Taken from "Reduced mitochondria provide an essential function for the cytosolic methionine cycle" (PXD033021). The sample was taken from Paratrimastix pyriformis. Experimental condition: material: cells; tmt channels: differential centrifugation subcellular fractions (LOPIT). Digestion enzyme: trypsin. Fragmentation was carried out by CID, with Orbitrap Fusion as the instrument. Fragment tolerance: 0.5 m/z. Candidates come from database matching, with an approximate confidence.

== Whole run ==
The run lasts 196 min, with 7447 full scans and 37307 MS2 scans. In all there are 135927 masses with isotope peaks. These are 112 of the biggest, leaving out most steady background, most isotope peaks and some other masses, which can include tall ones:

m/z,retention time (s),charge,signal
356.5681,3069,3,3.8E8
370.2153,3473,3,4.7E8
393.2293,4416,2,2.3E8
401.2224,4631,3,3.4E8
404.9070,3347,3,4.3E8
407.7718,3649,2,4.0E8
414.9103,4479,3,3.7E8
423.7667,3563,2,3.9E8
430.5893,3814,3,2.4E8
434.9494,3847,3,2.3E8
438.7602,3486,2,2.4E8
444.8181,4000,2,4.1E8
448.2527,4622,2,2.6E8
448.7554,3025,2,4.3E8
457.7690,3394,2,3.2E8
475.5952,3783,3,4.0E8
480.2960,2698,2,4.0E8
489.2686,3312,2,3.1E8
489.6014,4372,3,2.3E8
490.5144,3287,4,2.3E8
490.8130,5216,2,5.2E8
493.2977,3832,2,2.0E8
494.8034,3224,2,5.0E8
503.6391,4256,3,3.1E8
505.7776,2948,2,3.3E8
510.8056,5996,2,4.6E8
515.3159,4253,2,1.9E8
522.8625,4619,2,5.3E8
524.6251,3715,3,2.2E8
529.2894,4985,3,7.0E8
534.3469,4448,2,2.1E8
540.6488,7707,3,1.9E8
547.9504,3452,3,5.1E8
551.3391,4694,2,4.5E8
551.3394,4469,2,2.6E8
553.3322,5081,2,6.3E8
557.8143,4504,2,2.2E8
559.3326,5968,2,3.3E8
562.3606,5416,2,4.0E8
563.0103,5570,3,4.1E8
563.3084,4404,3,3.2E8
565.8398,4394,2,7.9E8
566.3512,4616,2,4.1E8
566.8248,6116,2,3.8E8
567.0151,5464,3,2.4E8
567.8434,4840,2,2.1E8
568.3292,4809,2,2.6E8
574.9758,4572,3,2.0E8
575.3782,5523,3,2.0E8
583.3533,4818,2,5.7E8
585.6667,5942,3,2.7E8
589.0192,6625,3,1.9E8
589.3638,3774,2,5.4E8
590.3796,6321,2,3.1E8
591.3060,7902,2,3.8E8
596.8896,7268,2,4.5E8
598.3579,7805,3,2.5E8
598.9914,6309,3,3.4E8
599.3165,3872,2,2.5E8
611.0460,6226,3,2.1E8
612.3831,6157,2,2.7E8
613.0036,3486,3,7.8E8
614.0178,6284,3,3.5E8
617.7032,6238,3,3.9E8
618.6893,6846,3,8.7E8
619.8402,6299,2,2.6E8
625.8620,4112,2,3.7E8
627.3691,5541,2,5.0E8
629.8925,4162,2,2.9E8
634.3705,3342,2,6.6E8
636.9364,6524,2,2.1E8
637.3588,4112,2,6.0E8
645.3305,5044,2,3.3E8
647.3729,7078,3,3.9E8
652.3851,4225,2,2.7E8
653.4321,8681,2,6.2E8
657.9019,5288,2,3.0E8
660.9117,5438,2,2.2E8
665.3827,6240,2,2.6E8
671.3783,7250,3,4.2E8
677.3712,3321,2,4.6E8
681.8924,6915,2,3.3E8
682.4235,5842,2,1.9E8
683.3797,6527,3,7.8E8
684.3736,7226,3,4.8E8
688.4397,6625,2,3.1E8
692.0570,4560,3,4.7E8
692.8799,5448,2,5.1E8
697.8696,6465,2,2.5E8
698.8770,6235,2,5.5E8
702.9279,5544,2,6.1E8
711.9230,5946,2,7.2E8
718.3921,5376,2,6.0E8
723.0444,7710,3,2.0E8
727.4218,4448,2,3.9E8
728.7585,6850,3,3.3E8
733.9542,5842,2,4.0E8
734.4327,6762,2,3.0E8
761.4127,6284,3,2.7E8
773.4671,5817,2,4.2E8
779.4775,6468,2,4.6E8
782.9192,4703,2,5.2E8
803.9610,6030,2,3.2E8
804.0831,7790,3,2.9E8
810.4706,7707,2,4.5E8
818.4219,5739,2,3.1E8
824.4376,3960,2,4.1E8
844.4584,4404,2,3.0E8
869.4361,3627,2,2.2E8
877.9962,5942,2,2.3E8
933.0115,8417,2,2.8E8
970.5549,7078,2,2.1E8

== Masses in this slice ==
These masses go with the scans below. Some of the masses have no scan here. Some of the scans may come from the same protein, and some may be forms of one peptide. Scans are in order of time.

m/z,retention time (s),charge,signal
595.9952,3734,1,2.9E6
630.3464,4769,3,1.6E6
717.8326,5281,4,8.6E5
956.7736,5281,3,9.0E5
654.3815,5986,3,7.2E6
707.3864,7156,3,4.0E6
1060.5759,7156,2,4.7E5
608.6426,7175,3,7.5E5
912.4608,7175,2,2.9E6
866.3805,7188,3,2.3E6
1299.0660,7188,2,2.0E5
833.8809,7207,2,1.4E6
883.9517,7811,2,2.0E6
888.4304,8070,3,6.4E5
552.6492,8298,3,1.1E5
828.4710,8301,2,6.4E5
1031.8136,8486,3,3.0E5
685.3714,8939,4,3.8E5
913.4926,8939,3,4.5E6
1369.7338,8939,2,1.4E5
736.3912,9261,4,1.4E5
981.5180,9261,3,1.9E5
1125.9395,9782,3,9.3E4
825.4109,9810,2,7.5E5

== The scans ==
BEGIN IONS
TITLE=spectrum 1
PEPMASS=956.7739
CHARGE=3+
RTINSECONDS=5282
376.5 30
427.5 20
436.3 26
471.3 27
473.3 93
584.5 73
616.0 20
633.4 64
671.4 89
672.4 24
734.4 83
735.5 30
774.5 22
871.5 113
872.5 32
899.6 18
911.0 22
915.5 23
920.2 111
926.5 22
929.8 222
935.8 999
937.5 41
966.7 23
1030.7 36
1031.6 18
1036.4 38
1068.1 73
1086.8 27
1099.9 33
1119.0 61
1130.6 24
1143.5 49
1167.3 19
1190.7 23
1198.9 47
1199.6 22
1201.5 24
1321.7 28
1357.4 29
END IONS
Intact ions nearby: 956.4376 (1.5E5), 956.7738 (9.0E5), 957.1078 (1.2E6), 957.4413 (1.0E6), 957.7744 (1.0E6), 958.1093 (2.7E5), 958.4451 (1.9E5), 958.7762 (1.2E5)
Leading candidate: [TMT6plex]-IQISPM[Oxidation]DC[Carbamidomethyl]MGC[Carbamidomethyl]EAC[Carbamidomethyl]VHTC[Carbamidomethyl]PK[TMT6plex]
Estimated probability: 0.98
Lower-ranked matches: n/a
Protein: Pyruvate:ferredoxin oxidoreductase (PAPYR_12211, A0ABQ8U3W5)
Explained peaks: 376.5 [y1]; 436.3 [y5 2+]; 471.3 [b2]; 473.3 [y2]; 584.5 [b3]; 633.4 [y3]; 671.4 [b4]; 672.4 [b4 M+1]; 734.4 [y4]; 735.5 [y4 M+1]; 774.5 [y11 2+]; 871.5 [y5]; 872.5 [y5 M+1]; 911.0 [y13-H2O 2+]; 915.5 [b6]; 920.2 [y13 2+]; 1030.7 [b7]; 1031.6 [b7 M+1]; 1068.1 [b16 2+]; 1130.6 [y7]; 1198.9 [b18 2+]; 1201.5 [y8]; 1321.7 [b9]

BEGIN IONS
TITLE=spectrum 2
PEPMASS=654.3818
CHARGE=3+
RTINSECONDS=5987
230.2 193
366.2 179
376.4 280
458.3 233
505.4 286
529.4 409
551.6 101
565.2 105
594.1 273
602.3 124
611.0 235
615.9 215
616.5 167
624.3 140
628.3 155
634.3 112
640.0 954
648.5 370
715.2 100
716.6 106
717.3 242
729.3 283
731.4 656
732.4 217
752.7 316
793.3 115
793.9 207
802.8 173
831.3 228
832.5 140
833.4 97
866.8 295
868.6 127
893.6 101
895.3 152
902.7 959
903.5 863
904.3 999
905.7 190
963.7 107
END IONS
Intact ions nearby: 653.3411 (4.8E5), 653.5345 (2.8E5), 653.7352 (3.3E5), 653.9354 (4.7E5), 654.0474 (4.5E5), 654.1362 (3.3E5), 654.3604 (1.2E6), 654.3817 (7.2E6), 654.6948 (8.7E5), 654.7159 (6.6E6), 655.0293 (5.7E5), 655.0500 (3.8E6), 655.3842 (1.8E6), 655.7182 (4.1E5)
Leading candidate: [TMT6plex]-AAIRPFLMTPEEK[TMT6plex]
Estimated probability: 0.99
Lower-ranked matches: n/a
Protein: Pyruvate:ferredoxin oxidoreductase (PAPYR_12211, A0ABQ8U3W5)
Explained peaks: 366.2 [y4 2+]; 376.4 [y1]; 505.4 [y2]; 565.2 [b8 2+]; 615.9 [b9 2+]; 634.3 [y3]; 648.5 [prec-H2O 3+]; 729.3 [b11 2+]; 731.4 [y4]; 732.4 [y4 M+1]; 793.9 [b12 2+]; 831.3 [y12 2+]; 963.7 [y6]

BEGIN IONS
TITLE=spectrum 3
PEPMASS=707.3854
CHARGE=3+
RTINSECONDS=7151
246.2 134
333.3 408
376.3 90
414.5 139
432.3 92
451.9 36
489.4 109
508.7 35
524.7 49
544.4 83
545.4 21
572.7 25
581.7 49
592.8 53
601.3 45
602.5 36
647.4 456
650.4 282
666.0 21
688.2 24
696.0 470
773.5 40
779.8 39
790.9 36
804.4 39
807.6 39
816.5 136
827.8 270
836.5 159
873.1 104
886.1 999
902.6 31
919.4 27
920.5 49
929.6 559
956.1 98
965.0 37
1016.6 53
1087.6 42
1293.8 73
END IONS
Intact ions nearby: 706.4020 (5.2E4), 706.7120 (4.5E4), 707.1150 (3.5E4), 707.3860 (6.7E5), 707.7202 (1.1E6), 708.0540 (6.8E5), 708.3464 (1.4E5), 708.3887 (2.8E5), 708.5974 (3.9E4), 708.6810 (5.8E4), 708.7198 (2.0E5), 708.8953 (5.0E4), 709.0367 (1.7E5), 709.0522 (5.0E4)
Leading candidate: [TMT6plex]-VASC[Carbamidomethyl]C[Carbamidomethyl]LGANMPQLLK[TMT6plex]
Estimated probability: 0.99
Lower-ranked matches: n/a
Protein: Pyruvate:ferredoxin oxidoreductase (PAPYR_12211, A0ABQ8U3W5)
Explained peaks: 376.3 [y1]; 414.5 [y5 2+]; 489.4 [y2]; 524.7 [b8 2+]; 647.4 [b4 or b10 2+]; 696.0 [b11 2+]; 816.5 [b13 2+]; 827.8 [y5]; 873.1 [b14 2+]; 902.6 [b6-H2O]; 920.5 [b6]; 1293.8 [b10]

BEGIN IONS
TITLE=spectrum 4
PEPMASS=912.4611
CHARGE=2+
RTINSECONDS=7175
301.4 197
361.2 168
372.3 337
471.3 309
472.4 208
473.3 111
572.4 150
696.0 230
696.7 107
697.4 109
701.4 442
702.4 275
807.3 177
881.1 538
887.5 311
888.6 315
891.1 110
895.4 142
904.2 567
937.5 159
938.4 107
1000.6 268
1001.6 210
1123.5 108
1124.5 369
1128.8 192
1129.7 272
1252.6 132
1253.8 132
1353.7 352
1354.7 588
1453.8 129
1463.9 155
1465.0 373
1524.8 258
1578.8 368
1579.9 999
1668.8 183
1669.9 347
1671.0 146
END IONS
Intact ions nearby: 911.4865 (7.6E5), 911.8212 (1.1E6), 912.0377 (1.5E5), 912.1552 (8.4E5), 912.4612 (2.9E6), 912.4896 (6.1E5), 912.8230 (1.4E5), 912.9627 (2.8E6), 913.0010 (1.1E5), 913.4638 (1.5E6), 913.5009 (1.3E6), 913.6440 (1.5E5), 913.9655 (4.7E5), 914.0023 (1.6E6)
Leading candidate: [TMT6plex]-AAVTEWLQGYDDAR
Estimated probability: 0.99
Lower-ranked matches: n/a
Protein: Pyruvate:ferredoxin oxidoreductase (PAPYR_12211, A0ABQ8U3W5)
Explained peaks: 301.4 [b1]; 361.2 [y3]; 372.3 [b2]; 471.3 [b3]; 572.4 [b4]; 701.4 [b5]; 807.3 [y7-NH3]; 887.5 [b6]; 937.5 [y8]; 938.4 [y8 M+1]; 1000.6 [b7]; 1001.6 [b7 M+1]; 1123.5 [y9]; 1128.8 [b8]; 1252.6 [y10]; 1353.7 [y11]; 1463.9 [b11]; 1578.8 [b12]

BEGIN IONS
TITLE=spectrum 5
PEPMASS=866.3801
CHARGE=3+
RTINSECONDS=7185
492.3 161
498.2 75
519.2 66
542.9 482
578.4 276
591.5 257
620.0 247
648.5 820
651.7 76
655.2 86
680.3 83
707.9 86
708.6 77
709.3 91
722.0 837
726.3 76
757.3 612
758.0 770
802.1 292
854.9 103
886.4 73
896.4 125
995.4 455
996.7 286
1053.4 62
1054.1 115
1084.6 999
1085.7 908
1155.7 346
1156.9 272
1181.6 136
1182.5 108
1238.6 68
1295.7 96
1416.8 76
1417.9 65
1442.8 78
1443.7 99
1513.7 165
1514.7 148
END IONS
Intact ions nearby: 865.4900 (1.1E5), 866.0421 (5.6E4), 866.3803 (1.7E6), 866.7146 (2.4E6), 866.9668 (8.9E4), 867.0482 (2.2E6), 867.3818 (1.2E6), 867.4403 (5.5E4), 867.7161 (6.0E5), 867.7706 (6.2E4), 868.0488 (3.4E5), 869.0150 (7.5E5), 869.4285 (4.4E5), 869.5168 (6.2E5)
Leading candidate: [TMT6plex]-AC[Carbamidomethyl]GC[Carbamidomethyl]SMVWGGFAPTC[Carbamidomethyl]AYTTDR
Estimated probability: 0.99
Lower-ranked matches: n/a
Protein: Pyruvate:ferredoxin oxidoreductase (PAPYR_12211, A0ABQ8U3W5)
Explained peaks: 492.3 [y4]; 542.9 [y9 2+]; 578.4 [y10 2+]; 591.5 [b8 2+]; 620.0 [b9 2+]; 648.5 [b10 2+]; 651.7 [y11 2+]; 680.3 [y12 2+]; 709.3 [y13 2+ or y6-NH3]; 722.0 [b11 2+]; 726.3 [y6]; 757.3 [b12 2+]; 802.1 [y14 2+]; 886.4 [y7]; 896.4 [b6]; 995.4 [b7]; 1053.4 [b17 2+]; 1084.6 [y9]; 1155.7 [y10]; 1181.6 [b8]; 1182.5 [b8 M+1]; 1238.6 [b9]; 1295.7 [b10]; 1416.8 [y13]; 1417.9 [y13 M+1]; 1442.8 [b11]; 1513.7 [b12]; 1514.7 [b12 M+1]

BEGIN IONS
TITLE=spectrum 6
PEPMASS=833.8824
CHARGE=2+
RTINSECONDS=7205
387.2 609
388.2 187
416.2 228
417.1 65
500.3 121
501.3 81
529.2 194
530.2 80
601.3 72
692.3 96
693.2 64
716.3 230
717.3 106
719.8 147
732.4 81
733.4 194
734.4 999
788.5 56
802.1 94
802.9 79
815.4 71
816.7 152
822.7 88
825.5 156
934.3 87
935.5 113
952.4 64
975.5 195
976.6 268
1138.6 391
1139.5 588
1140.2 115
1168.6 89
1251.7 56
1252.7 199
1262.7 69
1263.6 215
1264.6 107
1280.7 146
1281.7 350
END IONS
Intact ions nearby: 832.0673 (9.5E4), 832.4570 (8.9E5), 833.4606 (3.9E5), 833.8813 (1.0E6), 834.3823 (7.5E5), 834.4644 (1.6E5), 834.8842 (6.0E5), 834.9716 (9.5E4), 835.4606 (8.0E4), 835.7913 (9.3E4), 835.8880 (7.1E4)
Leading candidate: DNWIYC[Carbamidomethyl]VDTLPDR
Estimated probability: 0.99
Lower-ranked matches: n/a
Protein: Pyruvate:ferredoxin oxidoreductase (PAPYR_12211, A0ABQ8U3W5)
Explained peaks: 387.2 [y3]; 416.2 [b3]; 417.1 [b3 M+1]; 500.3 [y4]; 529.2 [b4]; 530.2 [b4 M+1]; 601.3 [y5]; 692.3 [b5]; 716.3 [y6]; 717.3 [y6 M+1]; 719.8 [y11 2+]; 815.4 [y7]; 934.3 [b7-NH3]; 975.5 [y8]; 1138.6 [y9]; 1251.7 [y10]; 1262.7 [b10-H2O]; 1263.6 [b10-NH3]; 1264.6 [b10-NH3 M+1]; 1280.7 [b10]

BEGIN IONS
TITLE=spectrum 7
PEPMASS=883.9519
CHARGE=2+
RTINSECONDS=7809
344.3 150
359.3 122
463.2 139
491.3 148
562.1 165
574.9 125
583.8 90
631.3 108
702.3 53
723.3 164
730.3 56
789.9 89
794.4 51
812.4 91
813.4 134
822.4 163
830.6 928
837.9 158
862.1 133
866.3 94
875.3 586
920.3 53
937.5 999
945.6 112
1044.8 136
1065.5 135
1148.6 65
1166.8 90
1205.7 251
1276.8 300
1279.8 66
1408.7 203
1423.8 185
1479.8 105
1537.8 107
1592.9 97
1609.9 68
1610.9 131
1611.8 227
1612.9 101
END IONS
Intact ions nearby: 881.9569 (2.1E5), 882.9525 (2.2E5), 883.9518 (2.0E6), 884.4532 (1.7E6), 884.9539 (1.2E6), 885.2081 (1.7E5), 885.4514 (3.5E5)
Leading candidate: no peptide assigned

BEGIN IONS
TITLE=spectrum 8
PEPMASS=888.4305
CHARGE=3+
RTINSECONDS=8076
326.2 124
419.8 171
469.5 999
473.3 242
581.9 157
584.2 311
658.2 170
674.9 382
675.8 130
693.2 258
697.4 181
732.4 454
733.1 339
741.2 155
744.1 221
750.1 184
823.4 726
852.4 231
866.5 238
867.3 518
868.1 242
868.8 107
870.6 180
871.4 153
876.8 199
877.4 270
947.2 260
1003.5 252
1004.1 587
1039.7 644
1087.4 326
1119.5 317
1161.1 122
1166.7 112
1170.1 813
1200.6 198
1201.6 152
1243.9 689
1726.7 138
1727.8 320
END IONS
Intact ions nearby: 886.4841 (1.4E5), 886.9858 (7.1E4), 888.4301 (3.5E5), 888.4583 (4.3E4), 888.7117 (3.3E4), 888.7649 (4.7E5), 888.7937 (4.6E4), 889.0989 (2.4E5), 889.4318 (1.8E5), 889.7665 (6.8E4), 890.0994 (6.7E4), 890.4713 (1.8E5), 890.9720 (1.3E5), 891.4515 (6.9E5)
Leading candidate: [TMT6plex]-RGVAPQVPQWDPTAC[Carbamidomethyl]IAC[Carbamidomethyl]TFC[Carbamidomethyl]
Estimated probability: 0.99
Lower-ranked matches: n/a
Protein: Pyruvate:ferredoxin oxidoreductase (PAPYR_12211, A0ABQ8U3W5)
Explained peaks: 326.2 [y2]; 419.8 [b6 2+]; 469.5 [b7 2+]; 581.9 [b9 2+]; 658.2 [y5]; 674.9 [b10 2+]; 732.4 [b11 2+]; 867.3 [b14 2+]; 947.2 [b15 2+]; 1003.5 [b16 2+]; 1119.5 [b18 2+]; 1161.1 [b19-NH3 2+ or b19-H2O 2+]; 1170.1 [b19 2+]; 1200.6 [y10]; 1201.6 [y10 M+1]; 1726.7 [y14]

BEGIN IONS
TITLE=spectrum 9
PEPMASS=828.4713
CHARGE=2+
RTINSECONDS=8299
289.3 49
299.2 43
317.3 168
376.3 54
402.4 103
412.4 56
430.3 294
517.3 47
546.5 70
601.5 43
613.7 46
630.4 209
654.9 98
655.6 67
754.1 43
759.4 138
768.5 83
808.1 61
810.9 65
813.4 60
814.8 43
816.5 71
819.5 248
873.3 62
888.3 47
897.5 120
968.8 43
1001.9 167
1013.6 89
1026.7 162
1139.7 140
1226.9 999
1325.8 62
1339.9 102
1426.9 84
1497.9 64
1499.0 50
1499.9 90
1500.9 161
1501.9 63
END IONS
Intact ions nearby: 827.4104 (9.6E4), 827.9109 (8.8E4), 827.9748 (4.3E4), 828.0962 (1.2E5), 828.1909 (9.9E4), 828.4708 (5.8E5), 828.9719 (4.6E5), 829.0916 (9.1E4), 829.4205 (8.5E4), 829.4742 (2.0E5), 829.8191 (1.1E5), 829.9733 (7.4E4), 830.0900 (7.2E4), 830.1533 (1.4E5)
Leading candidate: [TMT6plex]-SLPQLQ[Deamidated]ELWVGR
Estimated probability: 0.99
Lower-ranked matches: n/a
Protein: Pyruvate:ferredoxin oxidoreductase (PAPYR_12211, A0ABQ8U3W5)
Explained peaks: 289.3 [a1]; 317.3 [b1]; 402.4 [a2]; 412.4 [b2-H2O]; 430.3 [b2]; 517.3 [y4]; 630.4 [y5]; 655.6 [b4]; 759.4 [y6]; 768.5 [b5]; 819.5 [prec-H2O 2+]; 897.5 [b6]; 1001.9 [y8]; 1026.7 [b7]; 1139.7 [b8]; 1226.9 [y10]; 1325.8 [b9]; 1339.9 [y11]

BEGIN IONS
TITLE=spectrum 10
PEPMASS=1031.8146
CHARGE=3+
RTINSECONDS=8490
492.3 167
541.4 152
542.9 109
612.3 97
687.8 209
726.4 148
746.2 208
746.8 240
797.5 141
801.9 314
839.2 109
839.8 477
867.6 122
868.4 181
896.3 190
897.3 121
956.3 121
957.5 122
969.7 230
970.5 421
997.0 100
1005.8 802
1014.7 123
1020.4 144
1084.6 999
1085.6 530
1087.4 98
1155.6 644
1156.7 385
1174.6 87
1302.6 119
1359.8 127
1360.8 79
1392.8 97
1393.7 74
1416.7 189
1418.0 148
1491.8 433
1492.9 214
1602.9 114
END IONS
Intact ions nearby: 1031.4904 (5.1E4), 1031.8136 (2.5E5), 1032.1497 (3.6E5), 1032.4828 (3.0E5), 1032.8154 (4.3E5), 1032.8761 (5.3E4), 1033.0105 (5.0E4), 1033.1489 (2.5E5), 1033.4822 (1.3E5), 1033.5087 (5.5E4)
Against scan 5, this peptide measures about 496.30 Da heavier. Recurring here: that scan's y4, y6, y9, y9 2+, y10, y13 and y14 2+. Shifted by that mass, divided by the ion's charge: that scan's b6 to 1392.8 (b11 here), b7 to 1491.8 (b12 here), b8 2+ to 839.8 (b13 2+ here), b10 2+ to 896.3 (b15 2+ here), b12 2+ to 1005.8 (b17 2+ here).
Leading candidate: [TMT6plex]-LVVANAC[Carbamidomethyl]GC[Carbamidomethyl]SMVWGGFAPTC[Carbamidomethyl]AYTTDR
Estimated probability: 0.99
Lower-ranked matches: n/a
Protein: Pyruvate:ferredoxin oxidoreductase (PAPYR_12211, A0ABQ8U3W5)
Explained peaks: 492.3 [y4]; 541.4 [b3]; 542.9 [y9 2+]; 726.4 [y6]; 797.5 [b6]; 801.9 [y14 2+]; 839.8 [b13 2+]; 896.3 [b15 2+]; 957.5 [b7]; 1005.8 [b17 2+]; 1014.7 [b8]; 1084.6 [y9]; 1085.6 [y9 M+1]; 1155.6 [y10]; 1156.7 [y10 M+1]; 1174.6 [b9]; 1302.6 [y11]; 1359.8 [y12]; 1360.8 [y12 M+1]; 1392.8 [b11]; 1416.7 [y13]; 1491.8 [b12]; 1492.9 [b12 M+1]; 1602.9 [y14]

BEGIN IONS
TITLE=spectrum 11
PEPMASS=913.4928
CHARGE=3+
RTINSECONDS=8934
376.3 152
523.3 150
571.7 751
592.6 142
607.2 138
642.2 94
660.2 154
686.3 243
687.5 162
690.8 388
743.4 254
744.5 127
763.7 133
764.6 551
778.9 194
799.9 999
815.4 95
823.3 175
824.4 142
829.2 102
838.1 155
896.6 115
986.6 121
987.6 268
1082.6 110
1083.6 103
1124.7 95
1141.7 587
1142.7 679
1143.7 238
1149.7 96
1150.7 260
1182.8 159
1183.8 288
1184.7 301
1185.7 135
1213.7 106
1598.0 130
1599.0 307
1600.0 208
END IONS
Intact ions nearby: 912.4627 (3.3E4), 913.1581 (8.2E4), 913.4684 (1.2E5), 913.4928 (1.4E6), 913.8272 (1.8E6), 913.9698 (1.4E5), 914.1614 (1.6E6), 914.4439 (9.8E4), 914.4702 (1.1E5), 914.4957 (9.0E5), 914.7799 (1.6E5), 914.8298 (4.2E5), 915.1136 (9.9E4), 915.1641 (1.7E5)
Leading candidate: [TMT6plex]-GWAQAPLETPVFAPGATEYFK[TMT6plex]
Estimated probability: 0.99
Lower-ranked matches: n/a
Protein: Pyruvate:ferredoxin oxidoreductase (PAPYR_12211, A0ABQ8U3W5)
Explained peaks: 376.3 [y1]; 523.3 [y2]; 571.7 [y8 2+]; 592.6 [b9 2+]; 607.2 [y9 2+]; 686.3 [y3]; 690.8 [b11 2+]; 743.4 [b5]; 744.5 [b5 M+1]; 799.9 [b13 2+]; 815.4 [y4]; 829.2 [y13 2+]; 987.6 [y6]; 1082.6 [b8]; 1124.7 [y8-NH3 or y19-H2O 2+]; 1141.7 [y8]; 1183.8 [b9]; 1598.0 [b13]

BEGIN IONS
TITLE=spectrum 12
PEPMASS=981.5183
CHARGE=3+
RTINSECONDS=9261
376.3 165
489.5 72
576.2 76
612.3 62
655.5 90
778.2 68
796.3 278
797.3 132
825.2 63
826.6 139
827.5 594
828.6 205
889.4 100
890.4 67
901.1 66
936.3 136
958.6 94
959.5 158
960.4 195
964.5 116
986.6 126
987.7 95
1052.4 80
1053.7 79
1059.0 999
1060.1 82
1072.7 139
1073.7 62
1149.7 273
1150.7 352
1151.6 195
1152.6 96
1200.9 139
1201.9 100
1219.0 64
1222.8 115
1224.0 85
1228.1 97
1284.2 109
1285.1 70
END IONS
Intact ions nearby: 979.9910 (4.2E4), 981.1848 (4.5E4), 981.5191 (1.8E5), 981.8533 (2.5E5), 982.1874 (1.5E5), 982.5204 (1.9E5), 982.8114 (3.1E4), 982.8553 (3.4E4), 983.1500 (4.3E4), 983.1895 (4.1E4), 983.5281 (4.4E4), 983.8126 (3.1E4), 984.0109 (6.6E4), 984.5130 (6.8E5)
Compared with scan 3, the neutral mass is about 822.40 Da heavier. Recurring here: scan 3's y1, y2 and y5. Shifted by that mass, divided by the ion's charge: that scan's b8 2+ to 936.3 (b16 2+ here), b14 2+ to 1284.2 (b22 2+ here).
Leading candidate: [TMT6plex]-AMSLGTVYVASC[Carbamidomethyl]C[Carbamidomethyl]LGANMPQLLK[TMT6plex]
Estimated probability: 0.90
Lower-ranked matches: n/a
Protein: Pyruvate:ferredoxin oxidoreductase (PAPYR_12211, A0ABQ8U3W5)
Explained peaks: 376.3 [y1]; 489.5 [y2]; 655.5 [b11 2+]; 827.5 [y5]; 828.6 [y5 M+1]; 936.3 [b16 2+]; 958.6 [y6]; 1072.7 [y7]; 1073.7 [y7 M+1]; 1200.9 [y9]; 1201.9 [y9 M+1]; 1222.8 [b10]; 1284.2 [b22 2+]

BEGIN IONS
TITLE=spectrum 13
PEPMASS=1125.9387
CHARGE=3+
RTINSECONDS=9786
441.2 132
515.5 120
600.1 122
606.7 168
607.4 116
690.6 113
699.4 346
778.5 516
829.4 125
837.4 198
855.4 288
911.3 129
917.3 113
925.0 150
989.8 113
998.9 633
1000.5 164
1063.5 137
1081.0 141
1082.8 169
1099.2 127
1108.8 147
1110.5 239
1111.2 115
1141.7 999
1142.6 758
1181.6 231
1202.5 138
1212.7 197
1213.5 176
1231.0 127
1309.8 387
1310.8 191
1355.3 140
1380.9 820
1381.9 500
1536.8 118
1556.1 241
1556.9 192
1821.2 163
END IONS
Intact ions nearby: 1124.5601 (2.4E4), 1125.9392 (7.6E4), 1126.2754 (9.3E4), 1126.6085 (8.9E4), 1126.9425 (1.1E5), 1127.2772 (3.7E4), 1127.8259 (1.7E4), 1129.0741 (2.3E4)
Against scan 11, the neutral mass is about 637.34 Da heavier. Recurring here: that scan's y8 and y13 2+. Moved by the same mass, divided by the ion's charge: scan 11's b5 to 1380.9 (b11 here), b9 to 1821.2 (b15 here), b9 2+ to 911.3 (b15 2+ here).
Leading candidate: [TMT6plex]-QIEVPAGWAQAPLETPVFAPGATEYFK[TMT6plex]
Estimated probability: 0.90
Lower-ranked matches: n/a
Protein: Pyruvate:ferredoxin oxidoreductase (PAPYR_12211, A0ABQ8U3W5)
Explained peaks: 699.4 [b4]; 778.5 [y12 2+ or b5-H2O]; 829.4 [y13 2+]; 911.3 [b15 2+]; 989.8 [y16-H2O 2+]; 998.9 [y16 2+]; 1082.8 [b18 2+]; 1110.5 [b8]; 1141.7 [y8]; 1142.6 [y8 M+1]; 1181.6 [b9]; 1212.7 [y9]; 1213.5 [y9 M+1]; 1231.0 [b22 2+]; 1309.8 [b10]; 1310.8 [b10 M+1]; 1380.9 [b11]; 1381.9 [b11 M+1]; 1556.1 [y12]; 1821.2 [b15]

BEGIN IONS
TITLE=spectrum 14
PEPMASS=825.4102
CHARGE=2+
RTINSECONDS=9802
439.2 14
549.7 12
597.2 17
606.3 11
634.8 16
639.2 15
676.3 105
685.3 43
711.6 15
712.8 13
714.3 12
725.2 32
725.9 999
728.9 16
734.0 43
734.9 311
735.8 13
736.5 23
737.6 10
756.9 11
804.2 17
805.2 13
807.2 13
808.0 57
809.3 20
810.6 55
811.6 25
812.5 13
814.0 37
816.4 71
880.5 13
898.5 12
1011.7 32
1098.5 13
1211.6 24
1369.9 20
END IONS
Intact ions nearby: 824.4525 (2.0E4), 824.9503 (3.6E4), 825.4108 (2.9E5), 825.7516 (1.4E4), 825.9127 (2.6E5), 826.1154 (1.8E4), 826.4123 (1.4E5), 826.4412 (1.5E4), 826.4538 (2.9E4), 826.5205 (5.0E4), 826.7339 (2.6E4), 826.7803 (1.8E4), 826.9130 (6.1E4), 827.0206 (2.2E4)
Leading candidate: [TMT6plex]-DLGMYAMSLGTVY
Estimated probability: 0.90
Lower-ranked matches: n/a
Protein: Pyruvate:ferredoxin oxidoreductase (PAPYR_12211, A0ABQ8U3W5)
Explained peaks: 816.4 [prec-H2O 2+]; 1011.7 [b7]; 1211.6 [b9]

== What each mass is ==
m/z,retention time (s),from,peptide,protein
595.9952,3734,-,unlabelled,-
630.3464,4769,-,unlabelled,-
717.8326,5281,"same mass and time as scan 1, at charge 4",[TMT6plex]-IQISPM[Oxidation]DC[Carbamidomethyl]MGC[Carbamidomethyl]EAC[Carbamidomethyl]VHTC[Carbamidomethyl]PK[TMT6plex],Pyruvate:ferredoxin oxidoreductase (A0ABQ8U3W5)
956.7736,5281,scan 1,[TMT6plex]-IQISPM[Oxidation]DC[Carbamidomethyl]MGC[Carbamidomethyl]EAC[Carbamidomethyl]VHTC[Carbamidomethyl]PK[TMT6plex],Pyruvate:ferredoxin oxidoreductase (A0ABQ8U3W5)
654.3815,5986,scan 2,[TMT6plex]-AAIRPFLMTPEEK[TMT6plex],Pyruvate:ferredoxin oxidoreductase (A0ABQ8U3W5)
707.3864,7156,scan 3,[TMT6plex]-VASC[Carbamidomethyl]C[Carbamidomethyl]LGANMPQLLK[TMT6plex],Pyruvate:ferredoxin oxidoreductase (A0ABQ8U3W5)
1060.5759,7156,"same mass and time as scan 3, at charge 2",[TMT6plex]-VASC[Carbamidomethyl]C[Carbamidomethyl]LGANMPQLLK[TMT6plex],Pyruvate:ferredoxin oxidoreductase (A0ABQ8U3W5)
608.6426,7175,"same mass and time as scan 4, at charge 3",[TMT6plex]-AAVTEWLQGYDDAR,Pyruvate:ferredoxin oxidoreductase (A0ABQ8U3W5)
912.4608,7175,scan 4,[TMT6plex]-AAVTEWLQGYDDAR,Pyruvate:ferredoxin oxidoreductase (A0ABQ8U3W5)
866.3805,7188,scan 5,[TMT6plex]-AC[Carbamidomethyl]GC[Carbamidomethyl]SMVWGGFAPTC[Carbamidomethyl]AYTTDR,Pyruvate:ferredoxin oxidoreductase (A0ABQ8U3W5)
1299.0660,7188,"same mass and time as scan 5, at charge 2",[TMT6plex]-AC[Carbamidomethyl]GC[Carbamidomethyl]SMVWGGFAPTC[Carbamidomethyl]AYTTDR,Pyruvate:ferredoxin oxidoreductase (A0ABQ8U3W5)
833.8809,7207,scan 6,DNWIYC[Carbamidomethyl]VDTLPDR,Pyruvate:ferredoxin oxidoreductase (A0ABQ8U3W5)
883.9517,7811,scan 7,unlabelled,-
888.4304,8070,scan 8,[TMT6plex]-RGVAPQVPQWDPTAC[Carbamidomethyl]IAC[Carbamidomethyl]TFC[Carbamidomethyl],Pyruvate:ferredoxin oxidoreductase (A0ABQ8U3W5)
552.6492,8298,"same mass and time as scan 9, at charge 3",[TMT6plex]-SLPQLQ[Deamidated]ELWVGR,Pyruvate:ferredoxin oxidoreductase (A0ABQ8U3W5)
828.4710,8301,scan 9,[TMT6plex]-SLPQLQ[Deamidated]ELWVGR,Pyruvate:ferredoxin oxidoreductase (A0ABQ8U3W5)
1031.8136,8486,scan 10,[TMT6plex]-LVVANAC[Carbamidomethyl]GC[Carbamidomethyl]SMVWGGFAPTC[Carbamidomethyl]AYTTDR,Pyruvate:ferredoxin oxidoreductase (A0ABQ8U3W5)
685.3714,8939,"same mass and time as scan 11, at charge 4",[TMT6plex]-GWAQAPLETPVFAPGATEYFK[TMT6plex],Pyruvate:ferredoxin oxidoreductase (A0ABQ8U3W5)
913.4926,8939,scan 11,[TMT6plex]-GWAQAPLETPVFAPGATEYFK[TMT6plex],Pyruvate:ferredoxin oxidoreductase (A0ABQ8U3W5)
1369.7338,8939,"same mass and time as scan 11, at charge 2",[TMT6plex]-GWAQAPLETPVFAPGATEYFK[TMT6plex],Pyruvate:ferredoxin oxidoreductase (A0ABQ8U3W5)
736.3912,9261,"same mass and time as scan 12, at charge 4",[TMT6plex]-AMSLGTVYVASC[Carbamidomethyl]C[Carbamidomethyl]LGANMPQLLK[TMT6plex],Pyruvate:ferredoxin oxidoreductase (A0ABQ8U3W5)
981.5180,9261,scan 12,[TMT6plex]-AMSLGTVYVASC[Carbamidomethyl]C[Carbamidomethyl]LGANMPQLLK[TMT6plex],Pyruvate:ferredoxin oxidoreductase (A0ABQ8U3W5)
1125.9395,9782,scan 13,[TMT6plex]-QIEVPAGWAQAPLETPVFAPGATEYFK[TMT6plex],Pyruvate:ferredoxin oxidoreductase (A0ABQ8U3W5)
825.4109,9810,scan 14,[TMT6plex]-DLGMYAMSLGTVY,Pyruvate:ferredoxin oxidoreductase (A0ABQ8U3W5)

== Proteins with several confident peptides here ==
- Scans 1, 2, 3, 4, 5, 6, 8, 9, 10, 11, 12, 13 and 14: 13 peptides of Pyruvate:ferredoxin oxidoreductase (PAPYR_12211, A0ABQ8U3W5). These scans cover residues 1330-1356, 1393-1413, 1420-1432, 1456-1475, 1492-1504, 1556-1581, 1633-1646, 1666-1677 and 1752-1779 of its 1870 residues.